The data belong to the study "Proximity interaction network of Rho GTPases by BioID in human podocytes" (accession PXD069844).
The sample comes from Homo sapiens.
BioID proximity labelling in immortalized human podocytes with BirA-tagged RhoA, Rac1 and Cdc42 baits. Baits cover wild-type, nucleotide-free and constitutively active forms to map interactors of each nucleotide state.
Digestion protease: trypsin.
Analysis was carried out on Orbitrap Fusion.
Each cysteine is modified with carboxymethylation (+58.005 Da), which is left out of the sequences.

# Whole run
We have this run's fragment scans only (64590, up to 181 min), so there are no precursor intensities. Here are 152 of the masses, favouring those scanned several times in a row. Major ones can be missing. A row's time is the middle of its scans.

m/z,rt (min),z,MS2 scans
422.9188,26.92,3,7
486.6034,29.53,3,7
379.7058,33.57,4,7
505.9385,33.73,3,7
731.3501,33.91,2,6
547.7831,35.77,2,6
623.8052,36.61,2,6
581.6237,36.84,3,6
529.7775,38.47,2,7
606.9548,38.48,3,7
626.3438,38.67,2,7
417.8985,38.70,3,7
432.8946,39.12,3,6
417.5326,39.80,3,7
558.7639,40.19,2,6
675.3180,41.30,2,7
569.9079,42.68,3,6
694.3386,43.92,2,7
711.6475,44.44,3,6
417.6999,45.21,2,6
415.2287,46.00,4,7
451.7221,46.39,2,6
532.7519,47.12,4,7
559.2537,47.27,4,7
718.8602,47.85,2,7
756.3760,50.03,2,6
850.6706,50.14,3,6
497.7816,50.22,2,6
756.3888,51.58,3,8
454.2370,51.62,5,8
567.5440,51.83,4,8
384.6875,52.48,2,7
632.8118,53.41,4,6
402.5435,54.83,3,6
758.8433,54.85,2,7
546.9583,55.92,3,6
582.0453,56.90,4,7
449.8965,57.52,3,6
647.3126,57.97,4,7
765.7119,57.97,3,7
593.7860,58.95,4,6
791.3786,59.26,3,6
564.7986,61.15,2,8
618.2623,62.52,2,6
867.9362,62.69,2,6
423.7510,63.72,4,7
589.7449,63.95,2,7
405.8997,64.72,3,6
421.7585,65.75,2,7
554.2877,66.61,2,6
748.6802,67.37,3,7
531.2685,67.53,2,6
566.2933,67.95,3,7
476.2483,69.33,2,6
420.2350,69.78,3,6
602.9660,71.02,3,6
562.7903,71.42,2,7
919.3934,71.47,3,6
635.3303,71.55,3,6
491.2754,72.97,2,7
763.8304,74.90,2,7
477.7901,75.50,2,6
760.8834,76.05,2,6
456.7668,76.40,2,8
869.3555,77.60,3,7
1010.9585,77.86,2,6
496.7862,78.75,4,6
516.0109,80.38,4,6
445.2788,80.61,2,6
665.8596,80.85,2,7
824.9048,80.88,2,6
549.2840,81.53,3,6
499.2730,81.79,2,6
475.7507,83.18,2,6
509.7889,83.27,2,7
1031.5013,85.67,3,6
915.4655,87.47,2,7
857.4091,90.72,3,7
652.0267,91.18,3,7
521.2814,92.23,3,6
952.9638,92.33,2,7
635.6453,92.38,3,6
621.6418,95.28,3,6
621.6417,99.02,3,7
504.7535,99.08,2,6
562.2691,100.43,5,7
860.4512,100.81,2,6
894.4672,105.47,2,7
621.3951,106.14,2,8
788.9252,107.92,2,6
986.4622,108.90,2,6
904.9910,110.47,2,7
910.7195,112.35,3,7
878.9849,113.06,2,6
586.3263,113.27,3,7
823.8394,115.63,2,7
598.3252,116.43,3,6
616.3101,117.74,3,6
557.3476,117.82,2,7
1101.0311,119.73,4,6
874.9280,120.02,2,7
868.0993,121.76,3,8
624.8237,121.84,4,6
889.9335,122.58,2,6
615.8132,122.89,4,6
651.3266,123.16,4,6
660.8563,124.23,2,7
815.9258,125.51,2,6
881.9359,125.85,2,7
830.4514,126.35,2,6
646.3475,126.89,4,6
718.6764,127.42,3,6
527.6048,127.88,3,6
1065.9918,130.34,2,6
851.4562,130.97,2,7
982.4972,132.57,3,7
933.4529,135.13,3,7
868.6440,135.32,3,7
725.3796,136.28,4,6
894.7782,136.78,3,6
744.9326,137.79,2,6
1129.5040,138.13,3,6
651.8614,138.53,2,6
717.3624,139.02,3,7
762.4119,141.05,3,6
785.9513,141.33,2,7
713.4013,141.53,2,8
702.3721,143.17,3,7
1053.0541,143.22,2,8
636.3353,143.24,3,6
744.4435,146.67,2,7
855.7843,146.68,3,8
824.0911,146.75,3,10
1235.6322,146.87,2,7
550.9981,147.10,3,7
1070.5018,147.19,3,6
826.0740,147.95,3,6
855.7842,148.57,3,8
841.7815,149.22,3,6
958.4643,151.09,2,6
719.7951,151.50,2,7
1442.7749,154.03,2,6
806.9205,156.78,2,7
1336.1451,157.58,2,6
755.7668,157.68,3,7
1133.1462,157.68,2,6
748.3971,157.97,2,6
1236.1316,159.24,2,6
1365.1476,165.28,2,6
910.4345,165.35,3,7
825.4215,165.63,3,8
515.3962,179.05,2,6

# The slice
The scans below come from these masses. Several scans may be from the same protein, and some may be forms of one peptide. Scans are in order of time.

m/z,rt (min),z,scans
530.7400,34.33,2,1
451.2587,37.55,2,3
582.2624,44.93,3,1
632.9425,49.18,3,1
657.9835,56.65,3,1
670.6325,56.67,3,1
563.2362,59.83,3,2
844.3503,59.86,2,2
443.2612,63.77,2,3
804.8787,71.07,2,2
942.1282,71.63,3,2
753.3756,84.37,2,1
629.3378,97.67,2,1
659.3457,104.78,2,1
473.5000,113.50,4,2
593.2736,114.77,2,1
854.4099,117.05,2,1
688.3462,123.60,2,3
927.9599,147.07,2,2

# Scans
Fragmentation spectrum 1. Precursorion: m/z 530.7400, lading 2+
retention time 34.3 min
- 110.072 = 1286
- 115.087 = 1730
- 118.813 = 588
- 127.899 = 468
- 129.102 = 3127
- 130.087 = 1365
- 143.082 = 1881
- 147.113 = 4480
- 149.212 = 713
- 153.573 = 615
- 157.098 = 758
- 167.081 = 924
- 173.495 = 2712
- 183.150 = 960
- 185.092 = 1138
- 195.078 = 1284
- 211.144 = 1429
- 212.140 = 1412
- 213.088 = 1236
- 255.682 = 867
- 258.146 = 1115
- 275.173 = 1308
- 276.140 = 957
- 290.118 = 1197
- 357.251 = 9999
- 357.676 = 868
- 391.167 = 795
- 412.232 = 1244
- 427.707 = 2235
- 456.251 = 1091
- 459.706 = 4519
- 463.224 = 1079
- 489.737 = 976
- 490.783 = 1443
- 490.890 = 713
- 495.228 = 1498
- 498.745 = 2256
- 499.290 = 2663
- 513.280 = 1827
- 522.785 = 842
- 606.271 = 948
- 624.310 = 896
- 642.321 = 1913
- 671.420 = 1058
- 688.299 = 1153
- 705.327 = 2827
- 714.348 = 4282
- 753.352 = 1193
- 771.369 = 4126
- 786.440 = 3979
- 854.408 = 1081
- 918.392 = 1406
Annotation: 147.113 [y1 +K] | 275.173 [y2 +Q] | 412.232 [y3 +H] | 513.280 [y4 +T] | 642.321 [y5 +E] | 771.369 [y6 +E] | 918.392 [y7 +M[Oxidation]] | 459.706 [y7 2+] | 495.228 [y8 2+ +A] | 143.082 [b2 +AA] | 290.118 [b3 +M[Oxidation]] | 129.102 [y1-H2O] | 130.087 [y1-NH3] | 258.146 [y2-NH3] | 624.310 [y5-H2O] | 753.352 [y6-H2O] | 854.408 [y7-CH4SO] | 427.707 [y7-CH4SO 2+] | 463.224 [y8-CH4SO 2+] | 115.087 [a2] | 498.745 [prec-CH4SO 2+] | 110.072 [H immonium]
Best hit: AAM[Oxidation]EETHQK (confidence 0.99)

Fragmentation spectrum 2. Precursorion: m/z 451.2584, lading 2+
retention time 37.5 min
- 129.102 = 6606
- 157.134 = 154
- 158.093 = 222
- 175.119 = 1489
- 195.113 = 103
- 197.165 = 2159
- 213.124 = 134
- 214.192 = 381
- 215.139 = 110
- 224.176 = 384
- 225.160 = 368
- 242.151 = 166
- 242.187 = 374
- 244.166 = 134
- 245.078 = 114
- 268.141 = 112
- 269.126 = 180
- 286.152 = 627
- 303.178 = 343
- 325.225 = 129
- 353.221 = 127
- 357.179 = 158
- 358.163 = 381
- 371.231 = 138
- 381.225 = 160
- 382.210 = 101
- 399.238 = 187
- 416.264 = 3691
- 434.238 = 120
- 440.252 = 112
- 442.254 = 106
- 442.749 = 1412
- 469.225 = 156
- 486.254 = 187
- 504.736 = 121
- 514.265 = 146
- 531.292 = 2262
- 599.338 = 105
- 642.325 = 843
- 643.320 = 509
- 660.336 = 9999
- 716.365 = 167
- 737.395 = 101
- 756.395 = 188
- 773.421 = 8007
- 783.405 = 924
Annotation: 175.119 [y1 +R] | 303.178 [y2 +Q] | 416.264 [y3 +L] | 531.292 [y4 +D] | 660.336 [y5 +E] | 773.421 [y6 +I] | 242.187 [b2 +KI] | 371.231 [b3 +E] | 486.254 [b4 +D] | 599.338 [b5 +L] | 158.093 [y1-NH3] | 286.152 [y2-NH3] | 399.238 [y3-NH3] | 514.265 [y4-NH3] | 642.325 [y5-H2O] | 756.395 [y6-NH3] | 224.176 [b2-H2O] | 225.160 [b2-NH3] | 353.221 [b3-H2O] | 469.225 [b4-NH3] | 214.192 [a2] | 442.254 [prec-H2O 2+] | 442.749 [prec-NH3 2+] | 242.151 [int. LQ] | 245.078 [int. ED] | 357.179 [int. DLQ] | 358.163 [int. IED]
Best hit: KIEDLQR (confidence 0.99)

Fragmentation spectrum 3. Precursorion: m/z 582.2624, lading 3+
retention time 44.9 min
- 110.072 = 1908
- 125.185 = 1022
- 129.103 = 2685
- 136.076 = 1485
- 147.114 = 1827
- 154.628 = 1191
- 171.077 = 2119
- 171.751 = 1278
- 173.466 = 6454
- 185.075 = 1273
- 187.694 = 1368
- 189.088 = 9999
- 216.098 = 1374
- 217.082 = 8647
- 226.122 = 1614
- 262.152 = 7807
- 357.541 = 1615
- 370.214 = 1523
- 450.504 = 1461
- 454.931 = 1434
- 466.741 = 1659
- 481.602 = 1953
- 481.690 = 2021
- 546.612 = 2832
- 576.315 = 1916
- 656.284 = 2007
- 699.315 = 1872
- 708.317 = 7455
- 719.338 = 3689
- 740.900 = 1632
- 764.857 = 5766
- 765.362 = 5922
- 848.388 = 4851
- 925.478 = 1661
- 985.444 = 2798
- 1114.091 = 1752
Annotation: 262.152 [y2 +SR] | 719.338 [y6] | 848.388 [y7 +E] | 985.444 [y8 +H] | 708.317 [y12 2+] | 764.857 [y13 2+ +L] | 217.082 [b2 +SE] | 656.284 [y11-NH3 2+] | 699.315 [y12-H2O 2+] | 189.088 [a2] | 216.098 [int. SQ] | 110.072 [H immonium] | 765.362 [y13 2+ isotope]
Best hit: SELSQSQHEVNEDSR (confidence 0.90)

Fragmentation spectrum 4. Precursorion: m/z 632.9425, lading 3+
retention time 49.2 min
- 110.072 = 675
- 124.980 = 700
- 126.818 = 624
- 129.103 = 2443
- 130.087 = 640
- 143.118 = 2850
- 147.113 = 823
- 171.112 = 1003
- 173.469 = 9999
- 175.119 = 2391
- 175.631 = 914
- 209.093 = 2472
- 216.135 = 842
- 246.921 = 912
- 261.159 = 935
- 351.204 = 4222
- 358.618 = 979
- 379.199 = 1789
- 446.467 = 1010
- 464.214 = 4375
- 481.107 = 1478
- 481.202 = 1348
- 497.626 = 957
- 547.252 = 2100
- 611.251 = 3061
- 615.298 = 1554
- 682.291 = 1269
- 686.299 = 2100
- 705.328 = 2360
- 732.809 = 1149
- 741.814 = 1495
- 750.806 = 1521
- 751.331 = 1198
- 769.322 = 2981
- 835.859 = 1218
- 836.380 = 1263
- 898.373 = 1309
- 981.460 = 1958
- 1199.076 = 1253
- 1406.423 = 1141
Annotation: 175.119 [y1 +R] | 464.214 [y4 +SSD] | 611.251 [y5 +M[Oxidation]] | 682.291 [y6 +A] | 769.322 [y7 +S] | 898.373 [y8 +E] | 686.299 [y12 2+] | 750.806 [y13 2+ +E] | 835.859 [y15 2+ +GL] | 547.252 [y5-CH4SO] | 705.328 [y7-CH4SO] | 741.814 [y13-H2O 2+] | 209.093 [b2-H2O] | 379.199 [b4-H2O] | 981.460 [b9-H2O]
Best hit: EPGLESKEEESAM[Oxidation]SSDR (confidence 0.99)

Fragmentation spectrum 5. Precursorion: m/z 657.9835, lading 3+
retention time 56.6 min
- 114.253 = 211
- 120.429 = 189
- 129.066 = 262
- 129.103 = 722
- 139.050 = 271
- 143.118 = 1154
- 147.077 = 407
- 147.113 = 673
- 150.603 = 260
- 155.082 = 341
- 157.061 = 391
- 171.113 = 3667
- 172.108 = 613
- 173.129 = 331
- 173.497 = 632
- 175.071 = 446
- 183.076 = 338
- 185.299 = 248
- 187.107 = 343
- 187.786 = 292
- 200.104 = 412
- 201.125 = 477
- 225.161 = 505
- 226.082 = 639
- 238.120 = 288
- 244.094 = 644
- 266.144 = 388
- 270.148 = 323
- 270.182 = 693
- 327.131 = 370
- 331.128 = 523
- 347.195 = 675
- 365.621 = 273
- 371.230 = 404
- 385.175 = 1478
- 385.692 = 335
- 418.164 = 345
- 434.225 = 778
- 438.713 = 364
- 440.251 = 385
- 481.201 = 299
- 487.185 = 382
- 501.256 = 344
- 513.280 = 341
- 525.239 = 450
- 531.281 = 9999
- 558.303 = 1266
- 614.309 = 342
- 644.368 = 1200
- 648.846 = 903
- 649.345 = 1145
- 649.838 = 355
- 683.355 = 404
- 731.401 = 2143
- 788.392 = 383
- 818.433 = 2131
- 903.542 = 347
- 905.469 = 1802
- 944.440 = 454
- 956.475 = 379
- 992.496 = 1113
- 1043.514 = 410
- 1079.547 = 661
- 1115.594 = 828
Annotation: 147.113 [y1 +K] | 347.195 [y3 +AE] | 434.225 [y4 +S] | 531.281 [y5 +P] | 266.144 [y5 2+] | 644.368 [y6 +I] | 731.401 [y7 +S] | 818.433 [y8 +S] | 905.469 [y9 +S] | 992.496 [y10 +S] | 1079.547 [y11 +S] | 171.113 [b2 +VA] | 270.182 [b3 +V] | 371.230 [b4 +T] | 129.103 [y1-H2O] | 513.280 [y5-H2O] | 440.251 [b5-H2O] | 614.309 [b7-H2O] | 788.392 [b9-H2O] | 143.118 [a2] | 147.077 [int. SS-CO] | 157.061 [int. SS-H2O] | 173.129 [int. VT-CO] | 175.071 [int. SS] | 201.125 [int. VT] | 385.175 [int. PSAE]
Best hit: VAVTSSSSSSSSSSSIPSAEK (confidence 0.99)

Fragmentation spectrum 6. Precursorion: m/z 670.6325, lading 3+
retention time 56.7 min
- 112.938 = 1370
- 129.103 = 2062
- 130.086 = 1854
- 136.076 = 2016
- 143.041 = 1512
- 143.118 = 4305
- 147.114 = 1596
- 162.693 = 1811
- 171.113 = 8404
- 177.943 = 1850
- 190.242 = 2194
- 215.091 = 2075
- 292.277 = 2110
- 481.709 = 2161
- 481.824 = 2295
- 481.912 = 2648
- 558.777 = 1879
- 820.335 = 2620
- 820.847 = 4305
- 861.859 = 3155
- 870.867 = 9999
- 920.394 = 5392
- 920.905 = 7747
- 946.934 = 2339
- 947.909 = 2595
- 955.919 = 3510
Annotation: 147.114 [y1 +K] | 820.335 [y17 2+] | 870.867 [y18 2+ +T] | 920.394 [y19 2+ +V] | 955.919 [y20 2+ +A] | 171.113 [b2 +VA] | 129.103 [y1-H2O] | 130.086 [y1-NH3] | 861.859 [y18-H2O 2+] | 143.118 [a2]
Best hit: VAVTSSSSSSSSSSSIPSAEK with a calcium ion in place of two protons (+37.947 Da); the site is not settled (confidence 0.40)

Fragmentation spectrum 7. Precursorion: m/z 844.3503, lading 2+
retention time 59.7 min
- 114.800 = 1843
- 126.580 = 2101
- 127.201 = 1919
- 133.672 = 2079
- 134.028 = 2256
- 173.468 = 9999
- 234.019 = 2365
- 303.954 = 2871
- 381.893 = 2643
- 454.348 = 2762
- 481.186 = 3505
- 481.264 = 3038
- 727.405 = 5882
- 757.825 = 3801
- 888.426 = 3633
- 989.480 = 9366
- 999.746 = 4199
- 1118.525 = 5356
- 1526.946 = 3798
Annotation: 727.405 [y6] | 888.426 [y7 +C] | 989.480 [y8 +T] | 1118.525 [y9 +E]
Best hit: SSCSFETCPRPTEK (confidence 0.90)

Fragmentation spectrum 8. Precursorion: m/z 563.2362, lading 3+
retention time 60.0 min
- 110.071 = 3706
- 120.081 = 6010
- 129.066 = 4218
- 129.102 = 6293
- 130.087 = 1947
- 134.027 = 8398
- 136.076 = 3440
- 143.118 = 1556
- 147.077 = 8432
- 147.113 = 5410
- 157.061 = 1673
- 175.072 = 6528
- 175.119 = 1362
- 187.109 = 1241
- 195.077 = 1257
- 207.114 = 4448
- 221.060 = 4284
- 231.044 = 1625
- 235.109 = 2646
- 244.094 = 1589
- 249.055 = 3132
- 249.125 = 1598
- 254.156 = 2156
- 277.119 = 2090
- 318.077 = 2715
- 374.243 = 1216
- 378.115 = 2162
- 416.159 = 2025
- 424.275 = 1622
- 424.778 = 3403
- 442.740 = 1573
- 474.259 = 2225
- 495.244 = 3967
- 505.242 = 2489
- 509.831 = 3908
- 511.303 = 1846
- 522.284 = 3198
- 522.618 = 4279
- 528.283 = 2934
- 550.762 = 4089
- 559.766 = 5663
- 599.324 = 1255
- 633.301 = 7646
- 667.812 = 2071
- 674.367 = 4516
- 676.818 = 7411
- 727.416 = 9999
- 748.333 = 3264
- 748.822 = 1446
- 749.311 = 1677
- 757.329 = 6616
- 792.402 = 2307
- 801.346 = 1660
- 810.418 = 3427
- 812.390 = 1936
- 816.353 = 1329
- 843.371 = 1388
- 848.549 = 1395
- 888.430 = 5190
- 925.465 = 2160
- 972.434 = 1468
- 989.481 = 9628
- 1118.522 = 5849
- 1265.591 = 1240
The same neutral mass as scan 7, in a different charge state and at about the same time. Shared peaks include that scan's y6, y7, y8 and y9.
Annotation: 147.113 [y1 +K] | 474.259 [y4 +PTE] | 727.416 [y6 +PR] | 888.430 [y7 +C] | 989.481 [y8 +T] | 495.244 [y8 2+] | 1118.522 [y9 +E] | 559.766 [y9 2+] | 1265.591 [y10 +F] | 633.301 [y10 2+] | 676.818 [y11 2+ +S] | 757.329 [y12 2+ +C] | 175.072 [b2 +SS] | 129.102 [y1-H2O] | 130.087 [y1-NH3] | 550.762 [y9-H2O 2+] | 667.812 [y11-H2O 2+] | 157.061 [b2-H2O] | 318.077 [b3-H2O] | 147.077 [a2] | 207.114 [int. SF-CO] | 221.060 [int. SC-CO] | 231.044 [int. SC-H2O] | 235.109 [int. SF] | 249.055 [int. SC] | 249.125 [int. FE-CO] | 277.119 [int. FE] | 120.081 [F immonium]
Best hit: SSCSFETCPRPTEK (confidence 0.99)

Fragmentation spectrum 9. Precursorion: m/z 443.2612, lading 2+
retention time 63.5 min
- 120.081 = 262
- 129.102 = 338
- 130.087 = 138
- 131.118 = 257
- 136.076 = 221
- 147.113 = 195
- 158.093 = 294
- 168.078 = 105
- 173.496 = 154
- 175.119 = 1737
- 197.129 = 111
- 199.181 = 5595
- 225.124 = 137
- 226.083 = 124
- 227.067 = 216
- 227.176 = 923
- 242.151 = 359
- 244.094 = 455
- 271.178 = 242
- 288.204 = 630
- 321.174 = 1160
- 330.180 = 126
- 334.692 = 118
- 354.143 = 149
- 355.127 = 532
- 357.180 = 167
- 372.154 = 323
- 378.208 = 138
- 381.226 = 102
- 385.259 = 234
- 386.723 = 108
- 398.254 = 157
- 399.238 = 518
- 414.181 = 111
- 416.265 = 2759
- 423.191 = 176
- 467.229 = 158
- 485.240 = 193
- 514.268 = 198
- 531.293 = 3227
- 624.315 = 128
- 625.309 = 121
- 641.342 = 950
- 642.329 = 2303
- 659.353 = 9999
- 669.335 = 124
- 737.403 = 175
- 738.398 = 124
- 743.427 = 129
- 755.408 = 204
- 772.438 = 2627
Annotation: 175.119 [y1 +R] | 288.204 [y2 +L] | 416.265 [y3 +Q] | 531.293 [y4 +D] | 659.353 [y5 +Q] | 330.180 [y5 2+] | 772.438 [y6 +L] | 386.723 [y6 2+] | 227.176 [b2 +LL] | 158.093 [y1-NH3] | 271.178 [y2-NH3] | 398.254 [y3-H2O] | 399.238 [y3-NH3] | 514.268 [y4-NH3] | 641.342 [y5-H2O] | 642.329 [y5-NH3] | 321.174 [y5-H2O 2+] | 755.408 [y6-NH3] | 378.208 [y6-NH3 2+] | 199.181 [a2] | 242.151 [int. LQ] | 244.094 [int. QD] | 357.180 [int. LQD] | 372.154 [int. QDQ] | 485.240 [int. LQDQ]
Best hit: LLQDQLR (confidence 0.99)

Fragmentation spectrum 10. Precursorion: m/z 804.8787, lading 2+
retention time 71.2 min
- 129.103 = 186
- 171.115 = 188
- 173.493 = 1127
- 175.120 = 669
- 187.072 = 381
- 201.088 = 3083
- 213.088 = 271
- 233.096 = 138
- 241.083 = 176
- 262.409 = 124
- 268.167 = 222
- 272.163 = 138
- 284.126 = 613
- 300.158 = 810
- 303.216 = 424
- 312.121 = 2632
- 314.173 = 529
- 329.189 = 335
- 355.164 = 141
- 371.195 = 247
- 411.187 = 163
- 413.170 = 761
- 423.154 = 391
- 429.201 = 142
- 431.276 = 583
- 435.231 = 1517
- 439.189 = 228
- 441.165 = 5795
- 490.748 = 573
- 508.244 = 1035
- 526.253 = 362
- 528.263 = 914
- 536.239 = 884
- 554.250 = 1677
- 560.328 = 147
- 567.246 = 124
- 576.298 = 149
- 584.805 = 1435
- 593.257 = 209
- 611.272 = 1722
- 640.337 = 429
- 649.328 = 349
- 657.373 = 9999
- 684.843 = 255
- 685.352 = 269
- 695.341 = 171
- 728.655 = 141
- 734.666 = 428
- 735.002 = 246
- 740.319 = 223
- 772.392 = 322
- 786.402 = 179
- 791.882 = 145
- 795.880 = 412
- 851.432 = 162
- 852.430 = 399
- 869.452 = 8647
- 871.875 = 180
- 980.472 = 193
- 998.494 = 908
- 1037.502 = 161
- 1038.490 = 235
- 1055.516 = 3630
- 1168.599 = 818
Annotation: 175.120 [y1 +R] | 303.216 [y2 +K] | 431.276 [y3 +Q] | 657.373 [y5 +PE] | 869.452 [y7 +PD] | 435.231 [y7 2+] | 998.494 [y8 +E] | 1055.516 [y9 +G] | 528.263 [y9 2+] | 1168.599 [y10 +L] | 584.805 [y10 2+] | 649.328 [y11 2+ +E] | 684.843 [y12 2+ +A] | 241.083 [b2 +[Gln->pyro-Glu]-QE] | 312.121 [b3 +A] | 441.165 [b4 +E] | 554.250 [b5 +L] | 611.272 [b6 +G] | 740.319 [b7 +E] | 852.430 [y7-NH3] | 490.748 [y8-H2O 2+] | 1037.502 [y9-H2O] | 1038.490 [y9-NH3] | 576.298 [y10-NH3 2+] | 423.154 [b4-H2O] | 536.239 [b5-H2O] | 593.257 [b6-H2O] | 213.088 [a2] | 284.126 [a3] | 413.170 [a4] | 526.253 [a5] | 795.880 [prec-H2O 2+] | 171.115 [int. LG] | 187.072 [int. GE] | 201.088 [int. EA] | 300.158 [int. ELG] | 314.173 [int. AEL] | 355.164 [int. PEQ] | 371.195 [int. AELG] | 429.201 [int. ELGE] | 439.189 [int. EPDP] | 567.246 [int. PDPEQ] | 695.341 [int. PDPEQK]
Best hit: [Gln->pyro-Glu]-QEAELGEPDPEQKR (confidence 0.99)

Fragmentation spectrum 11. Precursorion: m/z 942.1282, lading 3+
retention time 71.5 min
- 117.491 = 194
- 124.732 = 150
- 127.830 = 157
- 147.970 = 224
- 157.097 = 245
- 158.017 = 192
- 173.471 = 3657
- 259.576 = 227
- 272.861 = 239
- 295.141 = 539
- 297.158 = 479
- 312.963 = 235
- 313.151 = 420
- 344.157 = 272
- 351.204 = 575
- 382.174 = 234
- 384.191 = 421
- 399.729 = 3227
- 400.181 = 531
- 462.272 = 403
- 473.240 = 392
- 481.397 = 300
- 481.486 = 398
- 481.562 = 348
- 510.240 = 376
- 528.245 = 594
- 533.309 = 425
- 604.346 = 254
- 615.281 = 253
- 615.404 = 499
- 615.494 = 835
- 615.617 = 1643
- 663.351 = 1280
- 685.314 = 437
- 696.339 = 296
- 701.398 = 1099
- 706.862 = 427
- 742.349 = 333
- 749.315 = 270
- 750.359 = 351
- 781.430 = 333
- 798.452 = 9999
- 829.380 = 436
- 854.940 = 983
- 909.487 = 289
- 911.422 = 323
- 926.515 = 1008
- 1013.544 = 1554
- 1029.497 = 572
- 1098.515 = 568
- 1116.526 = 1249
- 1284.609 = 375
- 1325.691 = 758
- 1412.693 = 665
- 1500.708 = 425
Annotation: 462.272 [y4] | 533.309 [y5 +A] | 604.346 [y6 +A] | 701.398 [y7 +P] | 351.204 [y7 2+] | 798.452 [y8 +P] | 399.729 [y8 2+] | 926.515 [y9 +Q] | 1013.544 [y10 +S] | 1325.691 [y13 +PSQ] | 663.351 [y13 2+] | 706.862 [y14 2+ +S] | 854.940 [y17 2+ +PAQ] | 473.240 [b4] | 685.314 [b6 +PD] | 742.349 [b7 +G] | 829.380 [b8 +S] | 1029.497 [b10 +SL] | 1116.526 [b11 +S] | 1284.609 [b13 +PA] | 1412.693 [b14 +Q] | 750.359 [b15 2+ +S] | 781.430 [y8-NH3] | 909.487 [y9-NH3] | 1098.515 [b11-H2O] | 295.141 [int. QSP-H2O] | 297.158 [int. PAQ] | 313.151 [int. QSP] | 344.157 [int. QSQ] | 384.191 [int. SPAQ] | 528.245 [int. PSQSQ]
Best hit: TKDQPDGSSLSPAQSPSQSQPPAASSLR (confidence 0.99)

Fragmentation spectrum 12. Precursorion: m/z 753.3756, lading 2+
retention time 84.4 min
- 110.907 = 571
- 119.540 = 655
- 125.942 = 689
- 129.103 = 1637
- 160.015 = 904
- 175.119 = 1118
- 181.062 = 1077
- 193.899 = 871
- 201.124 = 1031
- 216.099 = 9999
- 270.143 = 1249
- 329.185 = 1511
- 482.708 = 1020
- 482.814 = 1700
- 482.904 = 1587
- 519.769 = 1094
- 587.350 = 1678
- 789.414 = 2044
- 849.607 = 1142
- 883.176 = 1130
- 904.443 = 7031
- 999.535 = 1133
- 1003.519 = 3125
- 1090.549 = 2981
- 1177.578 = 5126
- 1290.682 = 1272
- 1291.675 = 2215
Annotation: 175.119 [y1 +R] | 587.350 [y5] | 789.414 [y7 +SD] | 904.443 [y8 +N[Deamidated]] | 1003.519 [y9 +V] | 1090.549 [y10 +S] | 1177.578 [y11 +S] | 1290.682 [y12 +I] | 216.099 [b2 +SQ] | 329.185 [b3 +I] | 201.124 [int. IS]
Best hit: SQISSVN[Deamidated]SDVEALR (confidence 0.99)

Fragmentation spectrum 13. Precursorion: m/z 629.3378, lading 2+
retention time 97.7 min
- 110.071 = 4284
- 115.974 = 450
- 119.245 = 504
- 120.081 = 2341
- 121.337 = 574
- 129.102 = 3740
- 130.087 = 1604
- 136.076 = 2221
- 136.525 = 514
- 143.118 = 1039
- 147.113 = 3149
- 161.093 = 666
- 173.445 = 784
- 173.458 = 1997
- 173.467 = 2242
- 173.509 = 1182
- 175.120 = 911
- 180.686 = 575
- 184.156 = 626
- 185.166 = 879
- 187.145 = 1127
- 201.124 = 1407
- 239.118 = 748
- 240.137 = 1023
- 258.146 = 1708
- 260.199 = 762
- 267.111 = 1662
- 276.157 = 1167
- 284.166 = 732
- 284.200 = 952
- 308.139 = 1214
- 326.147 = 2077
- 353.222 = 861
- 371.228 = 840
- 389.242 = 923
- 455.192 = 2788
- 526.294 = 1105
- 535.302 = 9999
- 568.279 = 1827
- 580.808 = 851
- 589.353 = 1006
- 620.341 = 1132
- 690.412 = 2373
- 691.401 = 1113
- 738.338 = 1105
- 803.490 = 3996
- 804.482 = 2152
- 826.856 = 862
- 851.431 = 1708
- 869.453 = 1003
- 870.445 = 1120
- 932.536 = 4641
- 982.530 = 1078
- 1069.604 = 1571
Annotation: 147.113 [y1 +K] | 276.157 [y2 +E] | 389.242 [y3 +L] | 589.353 [y5 +SL] | 690.412 [y6 +T] | 803.490 [y7 +L] | 932.536 [y8 +E] | 1069.604 [y9 +H] | 535.302 [y9 2+] | 326.147 [b3 +STH] | 455.192 [b4 +E] | 568.279 [b5 +L] | 869.453 [b8 +TSL] | 982.530 [b9 +L] | 129.102 [y1-H2O] | 130.087 [y1-NH3] | 258.146 [y2-H2O] | 371.228 [y3-H2O] | 526.294 [y9-H2O 2+] | 308.139 [b3-H2O] | 738.338 [b7-H2O] | 851.431 [b8-H2O] | 161.093 [a2] | 620.341 [prec-H2O 2+] | 201.124 [int. SL] | 239.118 [int. TH] | 267.111 [int. HE] | 110.071 [H immonium]
Best hit: STHELTSLLEK (confidence 0.99)

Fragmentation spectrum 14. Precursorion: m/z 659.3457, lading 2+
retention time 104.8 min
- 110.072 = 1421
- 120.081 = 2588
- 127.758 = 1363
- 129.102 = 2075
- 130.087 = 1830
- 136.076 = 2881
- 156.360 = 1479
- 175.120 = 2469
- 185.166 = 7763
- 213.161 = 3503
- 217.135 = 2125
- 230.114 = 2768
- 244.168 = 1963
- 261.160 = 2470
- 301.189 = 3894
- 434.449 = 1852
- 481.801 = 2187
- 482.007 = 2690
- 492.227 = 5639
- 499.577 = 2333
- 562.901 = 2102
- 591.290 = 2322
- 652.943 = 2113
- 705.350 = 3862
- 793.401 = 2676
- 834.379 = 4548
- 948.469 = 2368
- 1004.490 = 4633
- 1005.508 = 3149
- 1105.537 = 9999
Annotation: 175.120 [y1 +R] | 492.227 [y4 +VCG] | 591.290 [y5 +V] | 834.379 [y7 +EN] | 1004.490 [y9 +GL] | 1105.537 [y10 +T] | 213.161 [b2 +VL] | 185.166 [a2]
Best hit: VLTGLENVVCGR (confidence 0.99)

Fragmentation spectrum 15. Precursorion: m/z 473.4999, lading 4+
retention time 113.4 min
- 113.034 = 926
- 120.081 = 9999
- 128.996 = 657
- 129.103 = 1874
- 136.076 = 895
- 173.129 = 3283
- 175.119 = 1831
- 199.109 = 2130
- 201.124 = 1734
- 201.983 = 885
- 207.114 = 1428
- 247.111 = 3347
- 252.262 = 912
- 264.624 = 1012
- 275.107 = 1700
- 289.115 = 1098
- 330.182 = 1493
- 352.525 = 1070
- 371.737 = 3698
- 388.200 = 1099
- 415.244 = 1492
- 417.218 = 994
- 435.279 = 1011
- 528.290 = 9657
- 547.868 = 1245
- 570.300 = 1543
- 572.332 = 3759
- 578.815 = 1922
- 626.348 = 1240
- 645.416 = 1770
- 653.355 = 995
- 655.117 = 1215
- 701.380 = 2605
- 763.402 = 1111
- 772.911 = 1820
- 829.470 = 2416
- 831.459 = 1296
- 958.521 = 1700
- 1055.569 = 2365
Annotation: 175.119 [y1 +R] | 435.279 [y3 +FI] | 572.332 [y4 +H] | 701.380 [y5 +E] | 829.470 [y6 +K] | 415.244 [y6 2+] | 958.521 [y7 +E] | 1055.569 [y8 +P] | 528.290 [y8 2+] | 352.525 [y8 3+] | 578.815 [y9 2+ +T] | 570.300 [y9-NH3 2+] | 626.348 [y10-H2O 2+] | 763.402 [y12-H2O 2+] | 330.182 [b3-H2O] | 207.114 [a2] | 173.129 [int. SL-CO] | 199.109 [int. TP] | 201.124 [int. SL] | 247.111 [int. LC-CO] | 275.107 [int. LC] | 120.081 [F immonium]
Best hit: FSLCILTPEKEHFIR (confidence 0.99)

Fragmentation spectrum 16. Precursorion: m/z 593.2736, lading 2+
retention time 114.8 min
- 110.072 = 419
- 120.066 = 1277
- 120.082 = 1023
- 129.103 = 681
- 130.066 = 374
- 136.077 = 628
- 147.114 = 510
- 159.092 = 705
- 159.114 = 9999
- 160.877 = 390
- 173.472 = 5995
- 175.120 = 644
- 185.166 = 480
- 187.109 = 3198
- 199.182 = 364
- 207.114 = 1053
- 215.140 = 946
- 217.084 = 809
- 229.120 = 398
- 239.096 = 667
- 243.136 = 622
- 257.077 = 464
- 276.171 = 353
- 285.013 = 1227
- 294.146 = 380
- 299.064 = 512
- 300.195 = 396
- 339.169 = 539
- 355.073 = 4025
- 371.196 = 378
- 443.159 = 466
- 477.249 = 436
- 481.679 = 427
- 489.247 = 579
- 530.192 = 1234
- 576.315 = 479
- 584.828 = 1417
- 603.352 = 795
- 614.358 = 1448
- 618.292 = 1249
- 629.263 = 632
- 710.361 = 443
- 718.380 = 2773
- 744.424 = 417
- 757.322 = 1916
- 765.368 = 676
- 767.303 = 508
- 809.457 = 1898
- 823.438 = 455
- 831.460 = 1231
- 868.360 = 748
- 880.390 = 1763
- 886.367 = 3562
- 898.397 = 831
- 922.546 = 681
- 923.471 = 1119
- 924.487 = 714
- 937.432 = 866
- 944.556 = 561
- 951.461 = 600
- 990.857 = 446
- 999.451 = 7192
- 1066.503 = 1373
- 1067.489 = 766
Annotation: 120.066 [y1 +T] | 257.077 [y2 +D[Cation:Na]] | 443.159 [y3 +W] | 530.192 [y4 +S] | 629.263 [y5 +V] | 757.322 [y6 +Q] | 886.367 [y7 +E] | 999.451 [y8 +I] | 187.109 [b2 +SV] | 300.195 [b3 +I] | 1066.503 [b9] | 868.360 [y7-H2O] | 159.114 [a2] | 371.196 [int. IEQ] | 159.092 [W immonium]
Best hit: SVIEQVSWDT with a sodium ion in place of a proton (+21.982 Da); the site is not settled (confidence 0.90)

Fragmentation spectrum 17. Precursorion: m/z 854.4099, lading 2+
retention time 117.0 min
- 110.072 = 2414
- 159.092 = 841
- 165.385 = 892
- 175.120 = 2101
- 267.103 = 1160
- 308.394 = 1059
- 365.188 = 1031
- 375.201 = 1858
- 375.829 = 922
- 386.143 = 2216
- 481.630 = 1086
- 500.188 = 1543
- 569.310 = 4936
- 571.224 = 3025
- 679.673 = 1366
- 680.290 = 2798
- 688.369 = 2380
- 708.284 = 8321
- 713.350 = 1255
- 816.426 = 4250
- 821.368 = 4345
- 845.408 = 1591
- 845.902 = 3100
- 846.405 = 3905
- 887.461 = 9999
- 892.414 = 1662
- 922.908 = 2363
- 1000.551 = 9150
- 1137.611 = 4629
Annotation: 175.120 [y1 +R] | 375.201 [y3 +AE] | 688.369 [y6 +ALE] | 816.426 [y7 +Q] | 887.461 [y8 +A] | 1000.551 [y9 +L] | 1137.611 [y10 +H] | 569.310 [y10 2+] | 386.143 [b3 +CLE[Dehydrated]] | 500.188 [b4 +N] | 571.224 [b5 +A] | 708.284 [b6 +H] | 821.368 [b7 +L] | 892.414 [b8 +A] | 680.290 [a6] | 845.408 [prec-H2O 2+] | 845.902 [prec-NH3 2+] | 110.072 [H immonium] | 846.405 [prec-NH3 2+ isotope]
Best hit: CLE[Dehydrated]NAHLAQALEAER (confidence 0.85)

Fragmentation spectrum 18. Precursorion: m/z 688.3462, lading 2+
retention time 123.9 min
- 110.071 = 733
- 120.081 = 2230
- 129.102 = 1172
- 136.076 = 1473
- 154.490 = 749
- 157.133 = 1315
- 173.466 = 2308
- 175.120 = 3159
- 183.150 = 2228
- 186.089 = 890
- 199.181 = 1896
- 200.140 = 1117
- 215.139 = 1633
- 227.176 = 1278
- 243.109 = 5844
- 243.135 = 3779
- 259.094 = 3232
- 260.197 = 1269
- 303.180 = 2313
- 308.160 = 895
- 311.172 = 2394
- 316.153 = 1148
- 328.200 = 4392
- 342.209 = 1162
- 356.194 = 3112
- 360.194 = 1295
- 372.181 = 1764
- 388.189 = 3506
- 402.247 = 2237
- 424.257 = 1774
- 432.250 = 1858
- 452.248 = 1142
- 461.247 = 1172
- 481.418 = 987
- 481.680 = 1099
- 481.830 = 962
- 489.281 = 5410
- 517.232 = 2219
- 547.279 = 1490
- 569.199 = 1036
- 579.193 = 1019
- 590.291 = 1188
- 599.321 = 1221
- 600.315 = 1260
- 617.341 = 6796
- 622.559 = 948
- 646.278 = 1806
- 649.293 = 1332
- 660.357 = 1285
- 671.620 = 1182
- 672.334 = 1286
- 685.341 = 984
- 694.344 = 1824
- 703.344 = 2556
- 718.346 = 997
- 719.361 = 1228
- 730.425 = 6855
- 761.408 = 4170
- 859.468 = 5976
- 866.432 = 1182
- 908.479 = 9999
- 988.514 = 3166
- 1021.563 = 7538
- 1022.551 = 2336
Annotation: 175.120 [y1 +R] | 303.180 [y2 +Q] | 402.247 [y3 +V] | 489.281 [y4 +S] | 617.341 [y5 +Q] | 730.425 [y6 +L] | 859.468 [y7 +E] | 988.514 [y8 +E] | 388.189 [b3 +[Gln->pyro-Glu]-QYL] | 517.232 [b4 +E] | 646.278 [b5 +E] | 600.315 [y5-NH3] | 360.194 [a3] | 372.181 [int. LEE] | 136.076 [Y immonium]
Best hit: [Gln->pyro-Glu]-QYLEELQSVQR (confidence 0.99)
Likely also present: AGNILFTLDGDIK [z=2] - 243.109 [b3] | 260.197 [y2] | 356.194 [b4] | 432.250 [y4] | 547.279 [y5] | 660.357 [y6] | 761.408 [y7] | 908.479 [y8] | 1021.563 [y9]

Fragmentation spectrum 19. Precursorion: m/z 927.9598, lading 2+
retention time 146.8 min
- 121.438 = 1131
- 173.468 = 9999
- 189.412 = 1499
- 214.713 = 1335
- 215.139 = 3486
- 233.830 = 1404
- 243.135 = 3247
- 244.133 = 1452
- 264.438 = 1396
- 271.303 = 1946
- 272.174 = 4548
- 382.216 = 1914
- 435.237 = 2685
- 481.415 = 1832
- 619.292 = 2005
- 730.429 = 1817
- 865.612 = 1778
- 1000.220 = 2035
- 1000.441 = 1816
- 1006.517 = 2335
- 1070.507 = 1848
Annotation: 272.174 [y2 +PR] | 435.237 [y3 +Y] | 1070.507 [y8] | 243.135 [b2 +EI] | 730.429 [y6-CH4SO] | 215.139 [a2]
Best hit: EIVSGWLEM[Oxidation]LM[Oxidation]VYPR (confidence 0.90)

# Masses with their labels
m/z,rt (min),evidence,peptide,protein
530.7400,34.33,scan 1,AAM[Oxidation]EETHQK,MPRIP
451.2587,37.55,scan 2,KIEDLQR,MPRIP
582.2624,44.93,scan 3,SELSQSQHEVNEDSR,MCC
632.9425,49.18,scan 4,EPGLESKEEESAM[Oxidation]SSDR,MPRIP
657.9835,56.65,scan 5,VAVTSSSSSSSSSSSIPSAEK,MPRIP
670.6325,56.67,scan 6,"VAVTSSSSSSSSSSSIPSAEK, carrying a calcium ion in place of two protons (+37.947 Da) at an undetermined site (only a guess)","MPRIP, if the peptide is right"
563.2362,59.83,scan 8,SSCSFETCPRPTEK,MPRIP
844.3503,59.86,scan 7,SSCSFETCPRPTEK,MPRIP
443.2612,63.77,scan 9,LLQDQLR,MPRIP
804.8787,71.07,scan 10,[Gln->pyro-Glu]-QEAELGEPDPEQKR,MPRIP
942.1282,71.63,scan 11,TKDQPDGSSLSPAQSPSQSQPPAASSLR,MPRIP
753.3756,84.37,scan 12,SQISSVN[Deamidated]SDVEALR,MPRIP
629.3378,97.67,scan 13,STHELTSLLEK,MPRIP
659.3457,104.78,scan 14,VLTGLENVVCGR,MCC
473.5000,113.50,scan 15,FSLCILTPEKEHFIR,MPRIP
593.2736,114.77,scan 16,SVIEQVSWDT with a sodium ion in place of a proton (+21.982 Da); the site is not settled,MPRIP
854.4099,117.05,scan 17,CLE[Dehydrated]NAHLAQALEAER,MPRIP
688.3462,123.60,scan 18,[Gln->pyro-Glu]-QYLEELQSVQR,MPRIP
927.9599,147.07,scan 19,EIVSGWLEM[Oxidation]LM[Oxidation]VYPR,MPRIP

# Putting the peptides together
- Scans 1, 2, 4, 5, 7, 8, 9, 10, 11, 12, 13, 15, 16, 17, 18 and 19: 15 peptides of Myosin phosphatase Rho-interacting protein (MPRIP, Q6WCQ1). These scans cover residues 117-131, 136-150, 175-195, 210-254, 501-528, 671-681, 699-705, 729-744, 793-806, 808-818, 831-845 and 1016-1025 of its 1025 residues. Scan 6 may belong here too.
- Scans 3 and 14: 2 peptides of Colorectal mutant cancer protein (MCC, P23508). These scans cover residues 115-129 and 165-176 of its 829 residues.